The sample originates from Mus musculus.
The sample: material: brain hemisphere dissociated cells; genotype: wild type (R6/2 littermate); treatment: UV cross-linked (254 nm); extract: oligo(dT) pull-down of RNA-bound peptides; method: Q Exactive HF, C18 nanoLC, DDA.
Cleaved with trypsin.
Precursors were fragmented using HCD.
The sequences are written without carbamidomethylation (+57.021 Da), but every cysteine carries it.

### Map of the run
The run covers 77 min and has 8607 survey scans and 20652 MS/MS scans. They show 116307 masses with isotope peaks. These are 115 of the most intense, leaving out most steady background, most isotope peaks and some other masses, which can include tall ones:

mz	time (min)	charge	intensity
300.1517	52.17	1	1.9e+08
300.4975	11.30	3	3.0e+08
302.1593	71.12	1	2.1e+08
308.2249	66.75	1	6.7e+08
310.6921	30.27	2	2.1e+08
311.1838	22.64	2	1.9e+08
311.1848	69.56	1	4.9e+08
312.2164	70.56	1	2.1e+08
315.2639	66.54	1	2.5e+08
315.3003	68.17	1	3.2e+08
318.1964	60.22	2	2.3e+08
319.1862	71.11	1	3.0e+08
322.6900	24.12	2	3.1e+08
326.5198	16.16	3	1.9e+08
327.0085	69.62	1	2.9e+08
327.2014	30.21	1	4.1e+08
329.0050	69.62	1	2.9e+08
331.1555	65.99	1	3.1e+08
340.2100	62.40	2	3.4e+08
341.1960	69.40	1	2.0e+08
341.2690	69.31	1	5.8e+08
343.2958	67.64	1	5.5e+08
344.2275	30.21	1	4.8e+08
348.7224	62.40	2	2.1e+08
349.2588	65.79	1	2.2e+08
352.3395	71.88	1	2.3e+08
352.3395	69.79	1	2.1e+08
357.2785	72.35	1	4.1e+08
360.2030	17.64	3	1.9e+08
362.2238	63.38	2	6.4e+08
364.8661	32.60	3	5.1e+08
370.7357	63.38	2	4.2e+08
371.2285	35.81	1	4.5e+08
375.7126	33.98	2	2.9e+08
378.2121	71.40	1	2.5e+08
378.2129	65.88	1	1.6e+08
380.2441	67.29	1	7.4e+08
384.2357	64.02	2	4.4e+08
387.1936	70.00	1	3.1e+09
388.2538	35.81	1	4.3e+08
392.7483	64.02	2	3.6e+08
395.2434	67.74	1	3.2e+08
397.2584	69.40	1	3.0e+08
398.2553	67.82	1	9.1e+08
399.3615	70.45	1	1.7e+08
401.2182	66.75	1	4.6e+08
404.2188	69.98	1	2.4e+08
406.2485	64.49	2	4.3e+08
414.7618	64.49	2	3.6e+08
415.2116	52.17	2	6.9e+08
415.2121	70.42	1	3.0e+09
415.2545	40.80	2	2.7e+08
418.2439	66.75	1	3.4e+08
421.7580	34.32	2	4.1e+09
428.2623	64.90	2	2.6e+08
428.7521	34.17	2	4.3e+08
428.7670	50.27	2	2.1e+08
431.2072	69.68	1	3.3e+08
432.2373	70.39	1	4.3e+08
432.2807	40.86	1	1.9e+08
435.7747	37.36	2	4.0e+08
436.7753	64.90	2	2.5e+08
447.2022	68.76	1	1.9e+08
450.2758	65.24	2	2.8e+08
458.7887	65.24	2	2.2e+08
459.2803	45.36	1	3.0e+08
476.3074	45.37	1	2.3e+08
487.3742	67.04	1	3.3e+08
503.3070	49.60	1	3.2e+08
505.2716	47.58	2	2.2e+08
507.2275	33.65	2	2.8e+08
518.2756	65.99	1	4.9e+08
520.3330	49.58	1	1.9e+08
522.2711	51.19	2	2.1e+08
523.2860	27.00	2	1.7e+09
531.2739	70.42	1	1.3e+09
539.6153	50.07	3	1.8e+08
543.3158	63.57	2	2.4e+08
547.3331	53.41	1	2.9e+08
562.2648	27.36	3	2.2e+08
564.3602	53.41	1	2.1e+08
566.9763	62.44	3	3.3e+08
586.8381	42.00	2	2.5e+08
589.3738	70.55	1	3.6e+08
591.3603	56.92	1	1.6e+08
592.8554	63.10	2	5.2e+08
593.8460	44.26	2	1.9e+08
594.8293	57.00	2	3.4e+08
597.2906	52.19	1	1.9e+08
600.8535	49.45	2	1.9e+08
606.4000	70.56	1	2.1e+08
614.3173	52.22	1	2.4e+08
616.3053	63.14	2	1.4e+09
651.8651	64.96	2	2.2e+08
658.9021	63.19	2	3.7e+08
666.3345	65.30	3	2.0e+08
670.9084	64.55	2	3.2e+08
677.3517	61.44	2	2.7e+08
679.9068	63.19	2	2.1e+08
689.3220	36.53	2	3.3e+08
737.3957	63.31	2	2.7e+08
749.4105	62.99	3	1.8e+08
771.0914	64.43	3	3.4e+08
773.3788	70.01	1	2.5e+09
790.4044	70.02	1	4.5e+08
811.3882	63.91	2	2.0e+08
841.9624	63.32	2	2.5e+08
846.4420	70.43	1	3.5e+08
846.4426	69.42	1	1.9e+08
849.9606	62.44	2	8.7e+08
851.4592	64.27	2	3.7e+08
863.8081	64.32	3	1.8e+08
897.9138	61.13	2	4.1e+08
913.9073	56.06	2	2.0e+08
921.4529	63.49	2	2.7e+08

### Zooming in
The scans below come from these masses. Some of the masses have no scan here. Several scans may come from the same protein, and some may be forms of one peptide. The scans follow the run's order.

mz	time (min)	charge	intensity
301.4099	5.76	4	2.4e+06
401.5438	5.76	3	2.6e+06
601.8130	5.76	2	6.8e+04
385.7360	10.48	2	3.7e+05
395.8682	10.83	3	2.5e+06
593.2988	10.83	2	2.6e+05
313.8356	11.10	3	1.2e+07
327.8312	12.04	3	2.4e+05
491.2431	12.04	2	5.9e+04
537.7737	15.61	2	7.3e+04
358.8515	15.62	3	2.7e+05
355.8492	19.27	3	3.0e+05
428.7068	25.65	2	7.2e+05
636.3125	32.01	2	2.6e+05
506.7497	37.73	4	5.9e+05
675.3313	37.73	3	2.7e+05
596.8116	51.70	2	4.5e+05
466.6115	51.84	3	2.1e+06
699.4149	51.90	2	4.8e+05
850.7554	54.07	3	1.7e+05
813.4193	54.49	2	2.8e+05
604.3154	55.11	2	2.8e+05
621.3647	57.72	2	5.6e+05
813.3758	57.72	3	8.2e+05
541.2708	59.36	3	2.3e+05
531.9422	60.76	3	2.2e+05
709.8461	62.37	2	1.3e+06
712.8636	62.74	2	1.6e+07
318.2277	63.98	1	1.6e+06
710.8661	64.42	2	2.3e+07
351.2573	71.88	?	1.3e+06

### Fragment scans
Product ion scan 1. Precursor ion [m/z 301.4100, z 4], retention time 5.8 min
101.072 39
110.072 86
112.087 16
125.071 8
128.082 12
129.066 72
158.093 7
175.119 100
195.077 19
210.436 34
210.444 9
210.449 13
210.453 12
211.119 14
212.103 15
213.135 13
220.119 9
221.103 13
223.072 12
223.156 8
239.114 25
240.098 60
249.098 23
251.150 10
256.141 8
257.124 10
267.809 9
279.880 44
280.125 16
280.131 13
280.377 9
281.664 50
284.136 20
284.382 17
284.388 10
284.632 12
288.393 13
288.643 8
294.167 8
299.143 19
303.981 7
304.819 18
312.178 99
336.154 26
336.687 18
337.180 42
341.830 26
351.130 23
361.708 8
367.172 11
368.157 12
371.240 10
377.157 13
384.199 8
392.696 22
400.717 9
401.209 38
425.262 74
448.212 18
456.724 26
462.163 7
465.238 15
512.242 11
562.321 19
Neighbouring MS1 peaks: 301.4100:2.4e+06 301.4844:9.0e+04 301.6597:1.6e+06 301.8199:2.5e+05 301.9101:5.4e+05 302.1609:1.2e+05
Peak annotations: 175.119 y1, 312.178 y2, 425.262 y3, 213.135 y3 2+, 562.321 y4, 281.664 y4 2+, 257.124 b2, 158.093 y1-NH3, 294.167 y2-H2O, 337.180 y5-NH3 2+, 401.209 y6-NH3 2+, 465.238 y7-NH3 2+, 239.114 b2-H2O, 240.098 b2-NH3, 367.172 b3-H2O, 368.157 b3-NH3, 101.072 a1, 223.156 int HL-CO, 251.150 int HL, 110.072 H immonium, 112.087 R-NH3 immonium
Best candidate: QQQQQHLHR, probability 99%

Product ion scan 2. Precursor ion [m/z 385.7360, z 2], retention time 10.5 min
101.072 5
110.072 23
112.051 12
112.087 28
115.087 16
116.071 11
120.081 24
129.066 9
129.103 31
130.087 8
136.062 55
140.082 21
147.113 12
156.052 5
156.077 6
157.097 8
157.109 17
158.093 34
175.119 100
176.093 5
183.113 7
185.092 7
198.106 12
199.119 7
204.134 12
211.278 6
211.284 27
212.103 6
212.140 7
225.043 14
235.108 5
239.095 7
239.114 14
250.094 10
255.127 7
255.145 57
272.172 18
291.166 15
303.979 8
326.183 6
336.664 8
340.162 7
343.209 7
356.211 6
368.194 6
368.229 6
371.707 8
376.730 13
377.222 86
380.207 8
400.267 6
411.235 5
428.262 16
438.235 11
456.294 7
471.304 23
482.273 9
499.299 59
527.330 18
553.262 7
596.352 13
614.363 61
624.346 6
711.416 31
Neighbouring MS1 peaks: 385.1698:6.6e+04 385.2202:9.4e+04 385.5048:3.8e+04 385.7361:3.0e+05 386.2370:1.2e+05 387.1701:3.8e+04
Peak annotations: 175.119 y1, 272.172 y2, 343.209 y3, 456.294 y4, 527.330 y5, 614.363 y6, 428.262 b4, 499.299 b5, 596.352 b6, 157.109 y1-H2O, 158.093 y1-NH3, 255.145 y2-NH3, 326.183 y3-NH3, 411.235 b4-NH3, 482.273 b5-NH3, 400.267 a4, 471.304 a5, 376.730 precursor-H2O 2+, 377.222 precursor-NH3 2+, 112.087 R-NH3 immonium
Best candidate: RSALAPR, probability 99%

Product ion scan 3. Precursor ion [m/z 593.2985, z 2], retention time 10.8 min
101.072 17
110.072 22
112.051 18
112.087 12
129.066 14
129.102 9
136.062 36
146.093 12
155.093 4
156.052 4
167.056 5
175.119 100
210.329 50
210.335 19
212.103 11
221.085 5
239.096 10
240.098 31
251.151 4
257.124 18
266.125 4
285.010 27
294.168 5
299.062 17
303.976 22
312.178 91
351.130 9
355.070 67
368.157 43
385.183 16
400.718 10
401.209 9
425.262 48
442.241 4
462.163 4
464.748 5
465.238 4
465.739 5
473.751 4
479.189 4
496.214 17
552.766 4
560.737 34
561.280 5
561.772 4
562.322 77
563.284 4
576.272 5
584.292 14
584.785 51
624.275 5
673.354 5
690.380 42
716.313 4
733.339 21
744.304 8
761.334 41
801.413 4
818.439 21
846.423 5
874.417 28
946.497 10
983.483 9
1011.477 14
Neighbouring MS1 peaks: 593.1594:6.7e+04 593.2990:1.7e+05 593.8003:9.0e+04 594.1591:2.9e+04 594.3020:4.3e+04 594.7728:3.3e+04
Relative to scan 1, the neutral mass is about 17.03 Da lighter. Shared peaks include that scan's y1, y2, y3 and y4. Shifted by that mass: scan 1's b2 to 240.098.
Peak annotations: 175.119 y1, 312.178 y2, 425.262 y3, 562.322 y4, 690.380 y5, 818.439 y6, 946.497 y7, 473.751 y7 2+, 240.098 b2, 368.157 b3, 496.214 b4, 624.275 b5, 761.334 b6, 874.417 b7, 1011.477 b8, 294.168 y2-H2O, 673.354 y5-NH3, 801.413 y6-NH3, 401.209 y6-NH3 2+, 465.238 y7-NH3 2+, 351.130 b3-NH3, 479.189 b4-NH3, 744.304 b6-NH3, 212.103 a2, 733.339 a6, 846.423 a7, 983.483 a8, 584.292 precursor-H2O 2+, 584.785 precursor-NH3 2+, 251.151 int HL, 257.124 int QQ, 266.125 int QH, 385.183 int QQQ, 101.072 Q immonium, 110.072 H immonium, 112.087 R-NH3 immonium, 465.739 y7-NH3 2+ iso1
Best candidate: [Gln->pyro-Glu]-QQQQQHLHR, probability 99%

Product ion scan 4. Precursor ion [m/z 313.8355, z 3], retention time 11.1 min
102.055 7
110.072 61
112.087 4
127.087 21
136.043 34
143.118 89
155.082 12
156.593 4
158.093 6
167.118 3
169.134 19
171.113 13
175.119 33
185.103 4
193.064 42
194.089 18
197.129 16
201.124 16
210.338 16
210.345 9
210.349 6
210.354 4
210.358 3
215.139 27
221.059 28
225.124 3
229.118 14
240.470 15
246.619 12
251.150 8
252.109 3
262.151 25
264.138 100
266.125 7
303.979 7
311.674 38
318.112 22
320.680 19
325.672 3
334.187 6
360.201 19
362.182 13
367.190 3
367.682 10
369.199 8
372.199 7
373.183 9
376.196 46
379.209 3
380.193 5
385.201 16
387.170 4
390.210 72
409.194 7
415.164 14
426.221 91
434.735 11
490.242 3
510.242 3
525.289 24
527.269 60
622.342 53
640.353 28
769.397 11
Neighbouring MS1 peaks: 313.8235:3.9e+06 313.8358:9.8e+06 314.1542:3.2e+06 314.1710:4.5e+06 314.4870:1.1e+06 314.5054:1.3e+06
Peak annotations: 175.119 y1, 262.151 y2, 390.210 y3, 527.269 y4, 264.138 y4 2+, 640.353 y5, 320.680 y5 2+, 769.397 y6, 385.201 y6 2+, 434.735 y7 2+, 171.113 b2, 158.093 y1-NH3, 372.199 y3-H2O, 373.183 y3-NH3, 510.242 y4-NH3, 622.342 y5-H2O, 311.674 y5-H2O 2+, 376.196 y6-H2O 2+, 426.221 y7-NH3 2+, 143.118 a2, 201.124 int VE-CO, 229.118 int VE, 251.150 int LH, 266.125 int HQ, 362.182 int ELH-H2O, 379.209 int LHQ, 380.193 int ELH, 102.055 E immonium, 110.072 H immonium, 112.087 R-NH3 immonium
Best candidate: AVELHQSR, probability 90%

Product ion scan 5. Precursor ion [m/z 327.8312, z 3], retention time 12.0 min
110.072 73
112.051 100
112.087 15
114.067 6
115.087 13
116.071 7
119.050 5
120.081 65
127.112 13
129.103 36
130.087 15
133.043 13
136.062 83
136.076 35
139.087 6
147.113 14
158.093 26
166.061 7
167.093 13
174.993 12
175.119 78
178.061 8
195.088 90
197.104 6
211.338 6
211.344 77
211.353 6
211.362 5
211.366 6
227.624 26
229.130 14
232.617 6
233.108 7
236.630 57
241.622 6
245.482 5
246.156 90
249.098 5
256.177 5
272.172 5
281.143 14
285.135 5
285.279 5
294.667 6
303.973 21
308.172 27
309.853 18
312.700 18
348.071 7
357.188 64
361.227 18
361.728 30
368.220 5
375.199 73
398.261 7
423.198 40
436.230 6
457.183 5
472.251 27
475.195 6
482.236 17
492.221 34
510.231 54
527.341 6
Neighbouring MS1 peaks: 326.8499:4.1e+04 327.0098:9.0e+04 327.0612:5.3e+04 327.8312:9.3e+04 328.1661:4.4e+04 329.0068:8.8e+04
Peak annotations: 175.119 y1, 246.156 y2, 375.199 y3, 472.251 y4, 236.630 y4 2+, 195.088 b2, 308.172 b3, 423.198 b4, 510.231 b5, 158.093 y1-NH3, 229.130 y2-NH3, 357.188 y3-H2O, 227.624 y4-H2O 2+, 492.221 b5-H2O, 167.093 a2, 482.236 a5, 110.072 H immonium, 112.087 R-NH3 immonium
Best candidate: GHLDSPEAR, probability 99%

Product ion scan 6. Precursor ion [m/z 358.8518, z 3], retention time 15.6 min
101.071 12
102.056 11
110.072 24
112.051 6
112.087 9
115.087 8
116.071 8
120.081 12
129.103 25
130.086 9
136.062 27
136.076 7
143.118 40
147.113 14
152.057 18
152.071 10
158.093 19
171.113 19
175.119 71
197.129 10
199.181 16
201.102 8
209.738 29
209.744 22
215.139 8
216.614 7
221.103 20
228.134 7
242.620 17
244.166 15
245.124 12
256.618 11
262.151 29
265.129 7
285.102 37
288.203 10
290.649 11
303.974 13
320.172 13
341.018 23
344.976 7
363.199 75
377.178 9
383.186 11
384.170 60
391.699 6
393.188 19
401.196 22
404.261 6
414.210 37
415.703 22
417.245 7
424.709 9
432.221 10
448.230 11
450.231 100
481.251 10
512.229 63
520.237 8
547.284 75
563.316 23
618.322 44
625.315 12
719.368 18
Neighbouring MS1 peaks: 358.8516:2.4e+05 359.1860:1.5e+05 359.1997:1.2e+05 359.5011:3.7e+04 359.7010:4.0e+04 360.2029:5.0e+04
Peak annotations: 175.119 y1, 262.151 y2, 363.199 y3, 450.231 y4, 563.316 y5, 285.102 b2, 384.170 b3, 512.229 b4, 256.618 b4 2+, 625.315 b5, 158.093 y1-NH3, 245.124 y2-NH3, 432.221 y4-H2O, 216.614 y4-H2O 2+, 221.103 b2-CH4SO, 320.172 b3-CH4SO, 448.230 b4-CH4SO, 228.134 int VQ, 101.071 Q immonium, 110.072 H immonium, 112.087 R-NH3 immonium
Best candidate: M[Oxidation]HVQLSTSR, probability 99%

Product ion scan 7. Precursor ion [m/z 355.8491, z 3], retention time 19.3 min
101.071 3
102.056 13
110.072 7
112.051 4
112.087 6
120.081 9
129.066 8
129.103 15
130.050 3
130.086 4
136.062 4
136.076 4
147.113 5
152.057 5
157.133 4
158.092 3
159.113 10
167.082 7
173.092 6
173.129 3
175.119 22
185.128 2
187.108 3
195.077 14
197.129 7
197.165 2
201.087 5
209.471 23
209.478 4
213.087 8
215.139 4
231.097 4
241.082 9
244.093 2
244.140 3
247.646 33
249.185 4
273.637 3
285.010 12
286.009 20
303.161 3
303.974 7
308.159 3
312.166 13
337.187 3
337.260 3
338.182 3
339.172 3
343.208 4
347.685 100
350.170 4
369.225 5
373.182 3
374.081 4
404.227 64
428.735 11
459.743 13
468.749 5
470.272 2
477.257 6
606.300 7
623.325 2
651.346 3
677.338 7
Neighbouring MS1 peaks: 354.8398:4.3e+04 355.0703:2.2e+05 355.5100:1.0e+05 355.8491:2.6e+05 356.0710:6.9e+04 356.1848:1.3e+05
Peak annotations: 175.119 y1, 247.646 y3 2+, 623.325 y4, 312.166 y4 2+, 347.685 y5 2+, 404.227 y6 2+, 468.749 y7 2+, 158.092 y1-NH3, 477.257 y3-NH3, 606.300 y4-NH3, 303.161 y4-H2O 2+, 677.338 y5-NH3, 339.172 y5-NH3 2+, 459.743 y7-H2O 2+, 241.082 b2-H2O, 102.056 a1, 231.097 a2, 350.170 precursor-NH3 3+, 157.133 int IA-CO, 173.092 int AE-CO, 185.128 int IA, 201.087 int AE, 112.087 R-NH3 immonium, 136.076 Y immonium
Best candidate: EEIAEYRR, probability 99%

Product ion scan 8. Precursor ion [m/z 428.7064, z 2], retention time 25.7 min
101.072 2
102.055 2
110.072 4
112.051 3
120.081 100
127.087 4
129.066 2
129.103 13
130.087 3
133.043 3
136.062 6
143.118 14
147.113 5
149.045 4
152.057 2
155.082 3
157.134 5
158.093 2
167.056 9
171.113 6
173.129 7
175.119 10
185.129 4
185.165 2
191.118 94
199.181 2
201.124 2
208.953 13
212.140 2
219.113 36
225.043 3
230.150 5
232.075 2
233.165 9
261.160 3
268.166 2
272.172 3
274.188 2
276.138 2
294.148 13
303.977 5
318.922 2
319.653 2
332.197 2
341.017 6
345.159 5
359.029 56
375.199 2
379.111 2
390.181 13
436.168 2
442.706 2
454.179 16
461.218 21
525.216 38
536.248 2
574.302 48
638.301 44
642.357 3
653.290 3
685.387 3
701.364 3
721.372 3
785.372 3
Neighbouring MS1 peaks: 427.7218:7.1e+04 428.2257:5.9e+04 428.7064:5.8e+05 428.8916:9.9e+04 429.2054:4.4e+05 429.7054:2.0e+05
Peak annotations: 147.113 y1, 294.148 y2, 454.179 y3, 525.216 y4, 638.301 y5, 319.653 y5 2+, 785.372 y6, 219.113 b2, 332.197 b3, 129.103 y1-H2O, 130.087 y1-NH3, 230.150 y2-CH4SO, 276.138 y2-H2O, 390.181 y3-CH4SO, 436.168 y3-H2O, 461.218 y4-CH4SO, 574.302 y5-CH4SO, 721.372 y6-CH4SO, 191.118 a2, 157.134 int LA-CO, 185.129 int LA, 232.075 int AC, 233.165 int FL-CO, 261.160 int FL, 345.159 int LAC, 379.111 int ACM[Oxidation], 120.081 F immonium, 133.043 C(cam) immonium
Best candidate: AFLACM[Oxidation]K, probability 99%

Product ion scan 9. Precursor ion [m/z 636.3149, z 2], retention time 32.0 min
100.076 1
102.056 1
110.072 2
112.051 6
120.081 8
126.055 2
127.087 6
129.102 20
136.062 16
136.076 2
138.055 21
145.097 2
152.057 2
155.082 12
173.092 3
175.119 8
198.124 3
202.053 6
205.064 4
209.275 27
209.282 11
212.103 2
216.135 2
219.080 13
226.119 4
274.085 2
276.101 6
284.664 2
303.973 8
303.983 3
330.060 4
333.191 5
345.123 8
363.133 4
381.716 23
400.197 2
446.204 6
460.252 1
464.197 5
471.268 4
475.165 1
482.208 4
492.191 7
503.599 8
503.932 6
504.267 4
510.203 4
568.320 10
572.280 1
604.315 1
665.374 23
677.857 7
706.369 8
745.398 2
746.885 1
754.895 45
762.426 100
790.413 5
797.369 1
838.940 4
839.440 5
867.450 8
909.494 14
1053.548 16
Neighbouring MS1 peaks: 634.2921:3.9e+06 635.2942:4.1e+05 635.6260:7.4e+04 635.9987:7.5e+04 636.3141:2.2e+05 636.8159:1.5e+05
Peak annotations: 175.119 y1, 471.268 y4, 568.320 y5, 665.374 y6, 333.191 y6 2+, 762.426 y7, 381.716 y7 2+, 909.494 y8, 1053.548 y10, 219.080 b2, 276.101 b3, 363.133 b4, 510.203 b5, 745.398 y7-NH3, 155.082 b2-CH4SO, 212.103 b3-CH4SO, 345.123 b4-H2O, 446.204 b5-CH4SO, 492.191 b5-H2O, 482.208 a5, 604.315 precursor-CH4SO 2+, 198.124 int PQ-CO, 205.064 int M[Oxidation]G, 226.119 int PQ, 120.081 F immonium
Best candidate: AM[Oxidation]GSFPPPPQAR, probability 99%

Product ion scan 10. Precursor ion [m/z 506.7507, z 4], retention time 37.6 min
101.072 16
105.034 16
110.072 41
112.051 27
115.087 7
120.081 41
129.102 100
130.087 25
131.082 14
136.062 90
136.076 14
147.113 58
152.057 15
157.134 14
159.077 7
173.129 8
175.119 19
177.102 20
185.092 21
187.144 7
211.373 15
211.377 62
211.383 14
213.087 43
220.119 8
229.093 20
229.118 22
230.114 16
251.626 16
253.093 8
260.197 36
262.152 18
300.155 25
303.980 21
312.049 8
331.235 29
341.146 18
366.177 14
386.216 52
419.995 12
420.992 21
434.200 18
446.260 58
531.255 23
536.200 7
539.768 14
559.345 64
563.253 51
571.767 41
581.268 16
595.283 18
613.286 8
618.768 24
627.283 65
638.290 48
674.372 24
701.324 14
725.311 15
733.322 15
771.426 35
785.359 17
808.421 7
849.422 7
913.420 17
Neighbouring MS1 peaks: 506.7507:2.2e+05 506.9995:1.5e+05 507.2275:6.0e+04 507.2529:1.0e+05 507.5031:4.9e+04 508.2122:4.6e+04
Peak annotations: 147.113 y1, 260.197 y2, 331.235 y3, 446.260 y4, 559.345 y5, 674.372 y6, 771.426 y7, 386.216 y7 2+, 913.420 b8, 563.253 b10 2+, 627.283 b11 2+, 733.322 b13 2+, 129.102 y1-H2O, 130.087 y1-NH3, 849.422 b8-CH4SO, 618.768 b11-NH3 2+, 300.155 int LDA, 341.146 int PDQ, 366.177 int LDH, 101.072 Q immonium, 110.072 H immonium
Best candidate: KM[Oxidation]NGTLDHPDQPDLDAIK, probability 99%

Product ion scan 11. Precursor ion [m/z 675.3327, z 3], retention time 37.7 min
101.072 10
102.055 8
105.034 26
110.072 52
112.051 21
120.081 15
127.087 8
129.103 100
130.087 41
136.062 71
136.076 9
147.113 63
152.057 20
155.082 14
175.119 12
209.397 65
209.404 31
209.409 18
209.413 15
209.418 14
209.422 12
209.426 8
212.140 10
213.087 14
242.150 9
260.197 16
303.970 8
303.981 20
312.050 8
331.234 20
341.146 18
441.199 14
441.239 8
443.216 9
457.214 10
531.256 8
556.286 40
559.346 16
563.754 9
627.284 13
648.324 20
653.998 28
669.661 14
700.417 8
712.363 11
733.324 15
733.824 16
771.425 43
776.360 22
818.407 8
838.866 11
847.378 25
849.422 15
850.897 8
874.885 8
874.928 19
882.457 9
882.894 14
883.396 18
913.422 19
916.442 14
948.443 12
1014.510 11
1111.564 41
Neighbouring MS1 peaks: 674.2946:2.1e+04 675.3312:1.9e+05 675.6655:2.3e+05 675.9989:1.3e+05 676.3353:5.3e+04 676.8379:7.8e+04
The same neutral mass as scan 10, at another charge and at about the same time. Shared peaks include that scan's b8, b11 2+, b13 2+, y1, y2, y3, y5 and y7.
Peak annotations: 147.113 y1, 260.197 y2, 331.234 y3, 559.346 y5, 771.425 y7, 1014.510 y9, 1111.564 y10, 556.286 y10 2+, 874.928 y16 2+, 948.443 y17 2+, 776.360 b7, 913.422 b8, 457.214 b8 2+, 627.284 b11 2+, 733.324 b13 2+, 847.378 b15 2+, 882.894 b16 2+, 129.103 y1-H2O, 130.087 y1-NH3, 882.457 y8-NH3, 441.239 y8-H2O 2+, 916.442 y17-CH4SO 2+, 212.140 b2-CH4SO, 712.363 b7-CH4SO, 849.422 b8-CH4SO, 838.866 b15-NH3 2+, 653.998 precursor-CH4SO 3+, 669.661 precursor-NH3 3+, 213.087 int PD, 341.146 int PDQ, 441.199 int PDLD, 101.072 Q immonium, 110.072 H immonium, 733.824 b13 2+ iso1, 883.396 b16 2+ iso1
Best candidate: KM[Oxidation]NGTLDHPDQPDLDAIK, probability 99%

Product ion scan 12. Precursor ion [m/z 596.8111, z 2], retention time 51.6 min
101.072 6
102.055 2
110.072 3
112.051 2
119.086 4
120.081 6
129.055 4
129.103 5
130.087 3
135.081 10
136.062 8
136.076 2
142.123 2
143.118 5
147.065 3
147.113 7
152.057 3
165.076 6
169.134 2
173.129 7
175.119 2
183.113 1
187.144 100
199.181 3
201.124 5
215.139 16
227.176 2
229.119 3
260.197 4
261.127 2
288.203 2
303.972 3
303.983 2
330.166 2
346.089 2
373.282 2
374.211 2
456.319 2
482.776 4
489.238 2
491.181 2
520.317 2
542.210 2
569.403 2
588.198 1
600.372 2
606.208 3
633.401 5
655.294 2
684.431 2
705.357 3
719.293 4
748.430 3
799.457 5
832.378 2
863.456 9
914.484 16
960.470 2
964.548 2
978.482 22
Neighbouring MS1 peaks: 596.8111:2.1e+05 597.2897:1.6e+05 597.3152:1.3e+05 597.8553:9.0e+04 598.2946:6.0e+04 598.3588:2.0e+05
Peak annotations: 147.113 y1, 260.197 y2, 373.282 y3, 520.317 y4, 633.401 y5, 748.430 y6, 863.456 y7, 978.482 y8, 215.139 b2, 330.166 b3, 129.103 y1-H2O, 130.087 y1-NH3, 456.319 y4-CH4SO, 569.403 y5-CH4SO, 684.431 y6-CH4SO, 799.457 y7-CH4SO, 914.484 y8-CH4SO, 960.470 y8-H2O, 542.210 b5-H2O, 655.294 b6-H2O, 187.144 a2, 199.181 int LI-CO, 201.124 int LD-CO, 227.176 int LI, 229.119 int LD, 261.127 int IM[Oxidation], 346.089 int DN[Deamidated]D, 374.211 int IM[Oxidation]L, 489.238 int DIM[Oxidation]L, 491.181 int N[Deamidated]DIM[Oxidation]
Best candidate: TLDN[Deamidated]DIM[Oxidation]LIK, probability 99%

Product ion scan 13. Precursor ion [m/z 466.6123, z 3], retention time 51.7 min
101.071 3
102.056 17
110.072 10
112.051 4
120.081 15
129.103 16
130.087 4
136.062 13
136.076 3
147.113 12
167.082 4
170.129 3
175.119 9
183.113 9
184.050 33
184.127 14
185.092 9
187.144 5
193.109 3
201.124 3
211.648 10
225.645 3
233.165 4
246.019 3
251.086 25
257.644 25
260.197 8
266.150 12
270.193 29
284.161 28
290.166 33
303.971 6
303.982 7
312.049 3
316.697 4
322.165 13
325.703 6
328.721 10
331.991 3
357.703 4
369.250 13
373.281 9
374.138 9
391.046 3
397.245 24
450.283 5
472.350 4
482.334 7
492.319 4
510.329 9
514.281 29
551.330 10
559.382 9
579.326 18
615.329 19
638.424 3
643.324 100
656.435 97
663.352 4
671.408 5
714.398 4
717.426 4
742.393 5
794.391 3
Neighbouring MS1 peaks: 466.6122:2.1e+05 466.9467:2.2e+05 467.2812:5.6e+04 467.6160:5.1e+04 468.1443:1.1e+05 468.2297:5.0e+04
Peak annotations: 147.113 y1, 260.197 y2, 373.281 y3, 187.144 y3 2+, 472.350 y4, 559.382 y5, 656.435 y6, 328.721 y6 2+, 270.193 b2, 184.127 b3 2+, 514.281 b4, 257.644 b4 2+, 643.324 b5, 322.165 b5 2+, 742.393 b6, 129.103 y1-H2O, 130.087 y1-NH3, 638.424 y6-H2O, 369.250 y7-H2O 2+, 175.119 b3-H2O 2+, 450.283 b4-CH4SO, 579.326 b5-CH4SO, 615.329 a5, 714.398 a6, 167.082 int PS-H2O, 185.092 int PS, 266.150 int VPS-H2O, 284.161 int VPS, 374.138 int PM[Oxidation]E, 397.245 int PSVI, 510.329 int PSVIL, 102.056 E immonium
Best candidate: RLPM[Oxidation]EVPSVILK, probability 99%

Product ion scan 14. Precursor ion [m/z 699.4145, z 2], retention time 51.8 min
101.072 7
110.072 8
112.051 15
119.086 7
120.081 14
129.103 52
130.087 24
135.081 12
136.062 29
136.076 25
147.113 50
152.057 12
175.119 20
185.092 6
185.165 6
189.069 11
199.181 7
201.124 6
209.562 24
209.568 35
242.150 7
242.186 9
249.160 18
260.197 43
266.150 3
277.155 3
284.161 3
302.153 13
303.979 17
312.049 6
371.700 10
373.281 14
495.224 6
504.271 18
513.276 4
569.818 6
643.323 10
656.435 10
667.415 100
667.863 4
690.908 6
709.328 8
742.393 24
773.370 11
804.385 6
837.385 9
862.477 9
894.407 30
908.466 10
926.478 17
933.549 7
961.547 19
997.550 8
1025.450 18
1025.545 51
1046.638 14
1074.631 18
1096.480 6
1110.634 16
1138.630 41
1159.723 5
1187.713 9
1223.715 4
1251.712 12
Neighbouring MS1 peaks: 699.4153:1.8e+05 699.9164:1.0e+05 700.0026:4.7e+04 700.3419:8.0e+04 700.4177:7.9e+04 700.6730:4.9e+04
Same neutral mass as scan 13, at another charge and at about the same time. Shared peaks include scan 13's b5, b6, y1, y2, y3 and y6.
Peak annotations: 147.113 y1, 260.197 y2, 373.281 y3, 656.435 y6, 643.323 b5, 742.393 b6, 371.700 b6 2+, 926.478 b8, 1025.545 b9, 513.276 b9 2+, 1138.630 b10, 569.818 b10 2+, 1251.712 b11, 129.103 y1-H2O, 130.087 y1-NH3, 242.186 y2-H2O, 1223.715 y11-H2O, 862.477 b8-CH4SO, 908.466 b8-H2O, 961.547 b9-CH4SO, 504.271 b9-H2O 2+, 1074.631 b10-CH4SO, 1187.713 b11-CH4SO, 997.550 a9, 1110.634 a10, 667.415 precursor-CH4SO 2+, 266.150 int VPS-H2O, 284.161 int VPS
Best candidate: RLPM[Oxidation]EVPSVILK, probability 99%

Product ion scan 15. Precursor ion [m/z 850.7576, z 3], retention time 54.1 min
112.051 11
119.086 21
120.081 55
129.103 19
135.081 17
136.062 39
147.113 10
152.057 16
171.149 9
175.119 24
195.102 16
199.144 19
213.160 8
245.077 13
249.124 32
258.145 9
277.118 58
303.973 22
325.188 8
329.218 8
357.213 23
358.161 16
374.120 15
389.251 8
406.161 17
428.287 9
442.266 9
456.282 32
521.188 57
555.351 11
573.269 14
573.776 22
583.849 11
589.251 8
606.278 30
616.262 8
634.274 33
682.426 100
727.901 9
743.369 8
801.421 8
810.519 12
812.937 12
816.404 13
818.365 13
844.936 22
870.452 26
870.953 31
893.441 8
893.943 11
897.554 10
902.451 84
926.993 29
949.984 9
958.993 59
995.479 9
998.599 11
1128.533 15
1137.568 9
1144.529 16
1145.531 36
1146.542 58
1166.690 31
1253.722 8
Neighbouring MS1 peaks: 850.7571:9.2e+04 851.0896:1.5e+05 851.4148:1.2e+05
Peak annotations: 175.119 y1, 389.251 y3, 682.426 y6, 810.519 y7, 897.554 y8, 998.599 y9, 1166.690 y11, 583.849 y11 2+, 1253.722 y12, 727.901 y14 2+, 801.421 y15 2+, 844.936 y16 2+, 902.451 y17 2+, 958.993 y18 2+, 1137.568 y21 2+, 277.118 b2, 406.161 b3, 521.188 b4, 634.274 b5, 812.937 y16-CH4SO 2+, 870.452 y17-CH4SO 2+, 893.441 y17-H2O 2+, 893.943 y17-NH3 2+, 926.993 y18-CH4SO 2+, 949.984 y18-H2O 2+, 616.262 b5-H2O, 249.124 a2, 606.278 a5, 245.077 int ED, 358.161 int EDI, 374.120 int EED, 120.081 F immonium, 870.953 y17-CH4SO 2+ iso1
Best candidate: FEEDIIN[Deamidated]SM[Oxidation]SNSPATSKPPVTLR, probability 99%

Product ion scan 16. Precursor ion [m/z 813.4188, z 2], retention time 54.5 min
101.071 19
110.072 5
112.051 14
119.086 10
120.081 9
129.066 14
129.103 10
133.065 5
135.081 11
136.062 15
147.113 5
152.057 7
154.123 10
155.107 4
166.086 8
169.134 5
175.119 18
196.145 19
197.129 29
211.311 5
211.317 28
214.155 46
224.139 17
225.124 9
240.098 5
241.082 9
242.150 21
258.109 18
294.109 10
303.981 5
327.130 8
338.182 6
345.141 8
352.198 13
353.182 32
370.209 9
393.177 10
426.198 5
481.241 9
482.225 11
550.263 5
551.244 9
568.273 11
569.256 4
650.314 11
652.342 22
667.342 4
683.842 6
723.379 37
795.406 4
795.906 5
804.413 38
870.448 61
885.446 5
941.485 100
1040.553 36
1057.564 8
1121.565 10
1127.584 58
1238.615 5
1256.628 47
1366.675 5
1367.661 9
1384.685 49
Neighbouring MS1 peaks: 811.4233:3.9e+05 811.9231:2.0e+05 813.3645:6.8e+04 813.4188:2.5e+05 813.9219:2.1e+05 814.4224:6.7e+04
Peak annotations: 175.119 y1, 338.182 y2, 652.342 y5, 723.379 y6, 870.448 y7, 941.485 y8, 1040.553 y9, 1127.584 y10, 1256.628 y11, 1384.685 y12, 242.150 b2, 370.209 b3, 1238.615 y11-H2O, 1366.675 y12-H2O, 1367.661 y12-NH3, 683.842 y12-H2O 2+, 224.139 b2-H2O, 225.124 b2-NH3, 352.198 b3-H2O, 353.182 b3-NH3, 481.241 b4-H2O, 482.225 b4-NH3, 568.273 b5-H2O, 569.256 b5-NH3, 667.342 b6-H2O, 885.446 b8-H2O, 101.071 a1, 214.155 a2, 804.413 precursor-H2O 2+, 240.098 int QE-H2O, 258.109 int QE, 327.130 int QES-H2O, 345.141 int QES, 120.081 F immonium
Best candidate: QIQESVAFASQVYR, probability 99%

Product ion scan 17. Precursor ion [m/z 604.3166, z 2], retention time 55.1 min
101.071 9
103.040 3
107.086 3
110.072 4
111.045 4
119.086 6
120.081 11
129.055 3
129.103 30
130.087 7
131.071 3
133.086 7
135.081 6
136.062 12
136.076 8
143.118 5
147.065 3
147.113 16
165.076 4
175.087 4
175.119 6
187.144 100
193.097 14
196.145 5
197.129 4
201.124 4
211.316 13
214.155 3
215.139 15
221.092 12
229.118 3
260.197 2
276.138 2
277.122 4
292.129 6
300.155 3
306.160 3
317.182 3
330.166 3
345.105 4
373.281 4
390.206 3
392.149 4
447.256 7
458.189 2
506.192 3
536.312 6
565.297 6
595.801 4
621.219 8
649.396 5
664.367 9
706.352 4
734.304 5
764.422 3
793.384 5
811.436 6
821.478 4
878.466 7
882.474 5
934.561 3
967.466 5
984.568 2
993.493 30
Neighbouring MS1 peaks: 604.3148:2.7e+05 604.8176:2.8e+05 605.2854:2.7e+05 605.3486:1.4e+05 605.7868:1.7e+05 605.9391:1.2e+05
Compared with scan 12, this peptide measures about 15.01 Da heavier. Recurring here: scan 12's b2, b3, y1, y2 and y3. Shifted by that mass: scan 12's y7 to 878.466, y8 to 993.493.
Peak annotations: 147.113 y1, 260.197 y2, 373.281 y3, 536.312 y4, 649.396 y5, 764.422 y6, 878.466 y7, 993.493 y8, 215.139 b2, 330.166 b3, 129.103 y1-H2O, 130.087 y1-NH3, 197.129 b2-H2O, 187.144 a2, 595.801 precursor-NH3 2+, 201.124 int LD-CO, 229.118 int LD, 277.122 int IM[Dioxidation], 345.105 int DND, 390.206 int IM[Dioxidation]L, 392.149 int DIM[Dioxidation], 458.189 int LDND, 506.192 int NDIM[Dioxidation]
Best candidate: TLDNDIM[Dioxidation]LIK, probability 90%

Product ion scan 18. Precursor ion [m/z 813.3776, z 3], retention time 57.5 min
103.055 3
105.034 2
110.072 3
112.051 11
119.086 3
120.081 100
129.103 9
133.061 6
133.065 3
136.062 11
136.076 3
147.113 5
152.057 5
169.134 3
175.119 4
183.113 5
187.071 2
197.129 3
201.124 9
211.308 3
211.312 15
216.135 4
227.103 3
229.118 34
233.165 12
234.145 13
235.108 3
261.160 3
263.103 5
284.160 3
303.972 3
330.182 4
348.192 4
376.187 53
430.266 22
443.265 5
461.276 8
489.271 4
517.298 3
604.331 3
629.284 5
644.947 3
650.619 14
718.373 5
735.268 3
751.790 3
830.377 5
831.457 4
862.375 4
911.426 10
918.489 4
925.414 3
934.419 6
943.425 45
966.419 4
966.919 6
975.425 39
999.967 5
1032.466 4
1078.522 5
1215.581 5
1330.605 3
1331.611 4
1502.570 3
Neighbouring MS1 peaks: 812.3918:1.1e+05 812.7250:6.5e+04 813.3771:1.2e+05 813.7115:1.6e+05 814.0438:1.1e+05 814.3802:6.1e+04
Peak annotations: 147.113 y1, 234.145 y2, 430.266 y4, 517.298 y5, 604.331 y6, 718.373 y7, 831.457 y8, 918.489 y9, 1078.522 y10, 1215.581 y11, 1330.605 y12, 862.375 y15 2+, 975.425 y17 2+, 229.118 b2, 376.187 b3, 489.271 b4, 129.103 y1-H2O, 216.135 y2-H2O, 830.377 y15-CH4SO 2+, 943.425 y17-CH4SO 2+, 966.419 y17-H2O 2+, 966.919 y17-NH3 2+, 201.124 a2, 348.192 a3, 461.276 a4, 169.134 int PV-CO, 197.129 int PV, 227.103 int PE, 233.165 int FL-CO, 235.108 int DF-CO, 261.160 int FL, 263.103 int DF, 284.160 int SPV, 735.268 int PEM[Oxidation]M[Oxidation]VD, 110.072 H immonium, 120.081 F immonium, 1331.611 y12 iso1
Best candidate: LDFLPEM[Oxidation]M[Oxidation]VDHCSLNSSPVSK, probability 99%

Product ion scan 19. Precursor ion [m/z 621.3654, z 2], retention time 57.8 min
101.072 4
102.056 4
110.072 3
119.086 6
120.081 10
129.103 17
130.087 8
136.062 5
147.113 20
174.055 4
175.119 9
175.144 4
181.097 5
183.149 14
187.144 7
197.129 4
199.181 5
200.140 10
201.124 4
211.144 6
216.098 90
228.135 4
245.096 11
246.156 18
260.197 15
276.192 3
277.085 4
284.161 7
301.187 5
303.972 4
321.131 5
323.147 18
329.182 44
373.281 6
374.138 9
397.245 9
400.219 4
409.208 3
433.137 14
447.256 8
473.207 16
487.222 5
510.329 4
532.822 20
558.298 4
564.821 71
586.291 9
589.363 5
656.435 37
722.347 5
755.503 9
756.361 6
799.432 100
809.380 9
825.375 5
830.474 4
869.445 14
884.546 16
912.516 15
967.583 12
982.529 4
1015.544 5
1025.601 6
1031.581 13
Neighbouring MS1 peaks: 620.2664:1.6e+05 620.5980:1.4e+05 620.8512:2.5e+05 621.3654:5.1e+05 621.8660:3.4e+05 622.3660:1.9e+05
Relative to scan 14, the neutral mass is about 156.10 Da lighter. Recurring here: scan 14's y1, y2, y3 and y6. Shifted by that mass: that scan's b5 to 487.222 (b4 here), b6 to 586.291 (b5 here), b9 to 869.445 (b8 here), b10 to 982.529 (b9 here).
Peak annotations: 147.113 y1, 260.197 y2, 373.281 y3, 656.435 y6, 755.503 y7, 884.546 y8, 1031.581 y9, 564.821 y10 2+, 211.144 b2, 487.222 b4, 586.291 b5, 869.445 b8, 982.529 b9, 129.103 y1-H2O, 130.087 y1-NH3, 967.583 y9-CH4SO, 532.822 y10-CH4SO 2+, 183.149 a2, 558.298 a5, 589.363 precursor-CH4SO 2+, 284.161 int VPS, 374.138 int PM[Oxidation]E, 397.245 int PSVI, 473.207 int PM[Oxidation]EV, 510.329 int PSVIL, 102.056 E immonium
Best candidate: LPM[Oxidation]EVPSVILK, probability 99%
Likely co-fragmented peptide: TNIIPVLEDAR (2+), giving 175.119 y1, 216.098 b2, 246.156 y2, 329.182 b3, 799.432 y7, 912.516 y8, 1025.601 y9

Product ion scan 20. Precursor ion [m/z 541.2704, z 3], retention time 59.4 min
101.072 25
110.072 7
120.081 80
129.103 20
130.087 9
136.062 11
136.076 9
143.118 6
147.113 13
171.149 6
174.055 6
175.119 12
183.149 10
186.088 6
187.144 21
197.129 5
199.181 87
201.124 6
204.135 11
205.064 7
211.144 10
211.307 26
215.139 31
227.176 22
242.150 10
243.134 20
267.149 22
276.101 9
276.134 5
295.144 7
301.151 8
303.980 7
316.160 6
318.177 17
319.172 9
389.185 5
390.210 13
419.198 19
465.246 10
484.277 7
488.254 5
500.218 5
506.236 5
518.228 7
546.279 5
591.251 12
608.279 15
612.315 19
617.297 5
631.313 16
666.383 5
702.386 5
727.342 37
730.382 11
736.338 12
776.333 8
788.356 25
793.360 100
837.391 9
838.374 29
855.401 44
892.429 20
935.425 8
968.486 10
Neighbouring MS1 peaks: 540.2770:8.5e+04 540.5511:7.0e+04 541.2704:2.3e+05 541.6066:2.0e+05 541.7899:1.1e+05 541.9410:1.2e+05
Peak annotations: 175.119 y1, 319.172 y3, 390.210 y4, 608.279 y5, 736.338 y6, 793.360 y7, 892.429 y8, 243.134 b2, 484.277 b5, 631.313 b6, 730.382 b7, 591.251 y5-NH3, 776.333 y7-NH3, 666.383 b7-CH4SO, 215.139 a2, 702.386 a7, 242.150 int IAG, 276.101 int AGM[Oxidation], 389.185 int IAGM[Oxidation], 101.072 Q immonium
Best candidate: LEIAGM[Oxidation]VVGQW[Dioxidation]AGSR, probability 90%

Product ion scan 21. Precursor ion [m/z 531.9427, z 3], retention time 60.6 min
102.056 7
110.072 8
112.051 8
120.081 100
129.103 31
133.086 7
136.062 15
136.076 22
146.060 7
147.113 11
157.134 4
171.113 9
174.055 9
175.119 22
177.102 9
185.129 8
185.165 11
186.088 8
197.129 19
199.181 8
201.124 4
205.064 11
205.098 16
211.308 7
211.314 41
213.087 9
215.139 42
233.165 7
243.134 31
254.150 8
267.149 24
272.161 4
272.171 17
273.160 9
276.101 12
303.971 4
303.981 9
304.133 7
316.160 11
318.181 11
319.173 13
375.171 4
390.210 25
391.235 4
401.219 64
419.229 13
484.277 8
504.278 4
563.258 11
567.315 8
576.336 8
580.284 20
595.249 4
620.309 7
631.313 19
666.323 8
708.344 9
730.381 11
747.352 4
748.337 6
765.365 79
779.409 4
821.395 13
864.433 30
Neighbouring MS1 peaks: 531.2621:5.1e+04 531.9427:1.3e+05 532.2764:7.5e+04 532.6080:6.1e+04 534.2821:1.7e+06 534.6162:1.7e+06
Compared with scan 20, the neutral mass is about 27.98 Da lighter. Recurring here: scan 20's b2, b5, b6, b7, y1, y3 and y4. Shifted by that mass: that scan's y5 to 580.284, y6 to 708.344, y7 to 765.365, y8 to 864.433.
Peak annotations: 175.119 y1, 319.173 y3, 390.210 y4, 580.284 y5, 708.344 y6, 765.365 y7, 864.433 y8, 243.134 b2, 484.277 b5, 631.313 b6, 730.381 b7, 563.258 y5-NH3, 747.352 y7-H2O, 748.337 y7-NH3, 567.315 b6-CH4SO, 215.139 a2, 276.101 int AGM[Oxidation], 304.133 int GM[Oxidation]V, 375.171 int AGM[Oxidation]V, 102.056 E immonium
Best candidate: LEIAGM[Oxidation]VVGQW[Trp->Kynurenin]AGSR, probability 90%

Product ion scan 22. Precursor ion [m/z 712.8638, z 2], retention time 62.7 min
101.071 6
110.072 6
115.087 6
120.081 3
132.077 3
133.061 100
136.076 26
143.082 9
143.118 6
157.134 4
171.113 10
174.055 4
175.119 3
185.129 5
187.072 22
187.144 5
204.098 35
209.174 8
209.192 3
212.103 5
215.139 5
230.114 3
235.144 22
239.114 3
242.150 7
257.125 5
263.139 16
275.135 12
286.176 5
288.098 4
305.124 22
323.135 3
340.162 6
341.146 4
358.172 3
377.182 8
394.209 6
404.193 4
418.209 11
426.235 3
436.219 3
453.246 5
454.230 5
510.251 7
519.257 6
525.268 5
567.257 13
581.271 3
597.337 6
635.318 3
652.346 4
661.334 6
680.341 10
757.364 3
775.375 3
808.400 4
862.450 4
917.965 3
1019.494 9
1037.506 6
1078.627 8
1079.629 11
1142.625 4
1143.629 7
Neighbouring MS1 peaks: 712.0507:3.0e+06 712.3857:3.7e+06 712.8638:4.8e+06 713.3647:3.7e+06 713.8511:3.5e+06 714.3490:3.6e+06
Peak annotations: 133.061 y1, 204.098 y2, 275.135 y3, 263.139 b2, 377.182 b3, 567.257 b4, 680.341 b5, 808.400 b6, 1037.506 b8, 187.072 y2-NH3, 257.125 y3-H2O, 1019.494 b8-H2O, 235.144 a2, 652.346 a5, 115.087 int AA-CO, 143.082 int AA, 157.134 int IA-CO, 185.129 int IA, 187.144 int TI-CO, 212.103 int QT-H2O, 215.139 int TI, 230.114 int QT, 242.150 int IQ, 286.176 int TIA, 305.124 int NW[Trp->Kynurenin], 340.162 int QQT-H2O, 358.172 int QQT, 404.193 int VNW[Trp->Kynurenin], 418.209 int NW[Trp->Kynurenin]I, 101.071 Q immonium, 136.076 Y immonium
Best candidate: YVNW[Trp->Kynurenin]IQQTIAAN, probability 90%

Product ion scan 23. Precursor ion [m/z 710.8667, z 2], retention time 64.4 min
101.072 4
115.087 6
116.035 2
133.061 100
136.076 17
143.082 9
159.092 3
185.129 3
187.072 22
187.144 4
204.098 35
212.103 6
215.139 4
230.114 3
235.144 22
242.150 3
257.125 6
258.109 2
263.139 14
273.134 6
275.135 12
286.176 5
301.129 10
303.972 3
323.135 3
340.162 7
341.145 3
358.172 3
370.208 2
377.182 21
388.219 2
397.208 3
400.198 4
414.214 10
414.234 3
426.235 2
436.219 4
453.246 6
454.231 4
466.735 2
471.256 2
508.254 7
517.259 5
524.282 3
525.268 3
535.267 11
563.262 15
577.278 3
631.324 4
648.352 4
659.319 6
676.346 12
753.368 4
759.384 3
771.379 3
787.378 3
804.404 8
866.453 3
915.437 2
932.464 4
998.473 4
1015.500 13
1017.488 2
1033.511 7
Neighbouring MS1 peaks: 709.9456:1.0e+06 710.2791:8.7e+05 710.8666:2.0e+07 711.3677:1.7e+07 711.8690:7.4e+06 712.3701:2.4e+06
Compared with scan 22, the neutral mass is about 3.99 Da lighter. Shared peaks include that scan's b2, b3, y1, y2 and y3. Moved by the same mass: that scan's b4 to 563.262, b5 to 676.346, b6 to 804.404, b8 to 1033.511.
Peak annotations: 133.061 y1, 204.098 y2, 275.135 y3, 388.219 y4, 263.139 b2, 377.182 b3, 563.262 b4, 676.346 b5, 804.404 b6, 932.464 b7, 1033.511 b8, 116.035 y1-NH3, 187.072 y2-NH3, 257.125 y3-H2O, 258.109 y3-NH3, 370.208 y4-H2O, 471.256 y5-H2O, 659.319 b5-NH3, 787.378 b6-NH3, 915.437 b7-NH3, 1015.500 b8-H2O, 235.144 a2, 535.267 a4, 648.352 a5, 115.087 int AA-CO, 143.082 int AA, 185.129 int IA, 187.144 int TI-CO, 212.103 int QT-H2O, 215.139 int TI, 230.114 int QT, 242.150 int IQ, 273.134 int NW-CO, 286.176 int TIA, 301.129 int NW, 340.162 int QQT-H2O, 358.172 int QQT, 400.198 int VNW, 414.214 int NWI, 414.234 int QTIA, 101.072 Q immonium, 136.076 Y immonium, 159.092 W immonium
Best candidate: YVNWIQQTIAAN, probability 99%

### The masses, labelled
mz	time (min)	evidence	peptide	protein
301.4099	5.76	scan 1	QQQQQHLHR	Fam120c
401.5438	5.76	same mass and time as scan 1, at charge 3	QQQQQHLHR	Fam120c
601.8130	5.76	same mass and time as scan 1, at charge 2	QQQQQHLHR	Fam120c
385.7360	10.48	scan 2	RSALAPR	Nefm
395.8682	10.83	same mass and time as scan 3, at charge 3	[Gln->pyro-Glu]-QQQQQHLHR	Fam120c
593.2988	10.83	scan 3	[Gln->pyro-Glu]-QQQQQHLHR	Fam120c
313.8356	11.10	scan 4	AVELHQSR	Fam120c
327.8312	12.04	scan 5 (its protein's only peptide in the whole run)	GHLDSPEAR	Rbm42 (rests on one peptide)
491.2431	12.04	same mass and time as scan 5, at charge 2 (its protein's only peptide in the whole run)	GHLDSPEAR	Rbm42 (rests on one peptide)
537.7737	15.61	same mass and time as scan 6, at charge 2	M[Oxidation]HVQLSTSR	RNA-binding protein 14 (F7BGR7) (or a close relative)
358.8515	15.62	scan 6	M[Oxidation]HVQLSTSR	RNA-binding protein 14 (F7BGR7) (or a close relative)
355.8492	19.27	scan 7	EEIAEYRR	Nefm
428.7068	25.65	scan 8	AFLACM[Oxidation]K	Fam120c
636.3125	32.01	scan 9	AM[Oxidation]GSFPPPPQAR	Fam120c
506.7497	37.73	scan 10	KM[Oxidation]NGTLDHPDQPDLDAIK	Celf1
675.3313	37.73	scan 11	KM[Oxidation]NGTLDHPDQPDLDAIK	Celf1
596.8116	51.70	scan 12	TLDN[Deamidated]DIM[Oxidation]LIK	Trypsin (P00761) of Sus scrofa, a contaminant
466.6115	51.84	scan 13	RLPM[Oxidation]EVPSVILK	Fam120c
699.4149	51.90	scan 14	RLPM[Oxidation]EVPSVILK	Fam120c
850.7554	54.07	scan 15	FEEDIIN[Deamidated]SM[Oxidation]SNSPATSKPPVTLR	Pcbp3
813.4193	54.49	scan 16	QIQESVAFASQVYR	Ank2
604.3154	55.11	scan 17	TLDNDIM[Dioxidation]LIK	Trypsin (P00761) of Sus scrofa, a contaminant
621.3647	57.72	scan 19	LPM[Oxidation]EVPSVILK	Fam120c
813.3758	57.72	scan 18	LDFLPEM[Oxidation]M[Oxidation]VDHCSLNSSPVSK	Celf1
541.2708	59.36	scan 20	LEIAGM[Oxidation]VVGQW[Dioxidation]AGSR	Fam120c
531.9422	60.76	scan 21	LEIAGM[Oxidation]VVGQW[Trp->Kynurenin]AGSR	Fam120c
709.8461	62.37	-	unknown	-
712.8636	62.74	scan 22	YVNW[Trp->Kynurenin]IQQTIAAN	Trypsin (P00761) of Sus scrofa, a contaminant
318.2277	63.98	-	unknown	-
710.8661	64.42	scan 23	YVNWIQQTIAAN	Trypsin (P00761) of Sus scrofa, a contaminant
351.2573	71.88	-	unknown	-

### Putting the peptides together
- Scans 1, 3, 4, 8, 9, 13, 14, 19, 20 and 21: 7 peptides of Constitutive coactivator of PPAR-gamma-like protein 2 (Fam120c, Q8C3F2). These scans cover residues 33-41, 678-689, 736-742, 925-936, 953-967 and 1016-1023 of its 1091 residues.
- Scans 2 and 7: 2 peptides of Neurofilament medium polypeptide (Nefm, P08553). These scans cover residues 54-60 and 313-320 of its 848 residues.
- Scans 10, 11 and 18: 2 peptides of Isoform 4 of CUGBP Elav-like family member 1 (Celf1, P28659-4). These scans cover residues 6-44 of its 513 residues.
- Scans 12, 17, 22 and 23: 2 peptides of Trypsin (P00761, Sus scrofa), a common contaminant. These scans cover residues 88-97 and 220-231 of its 231 residues.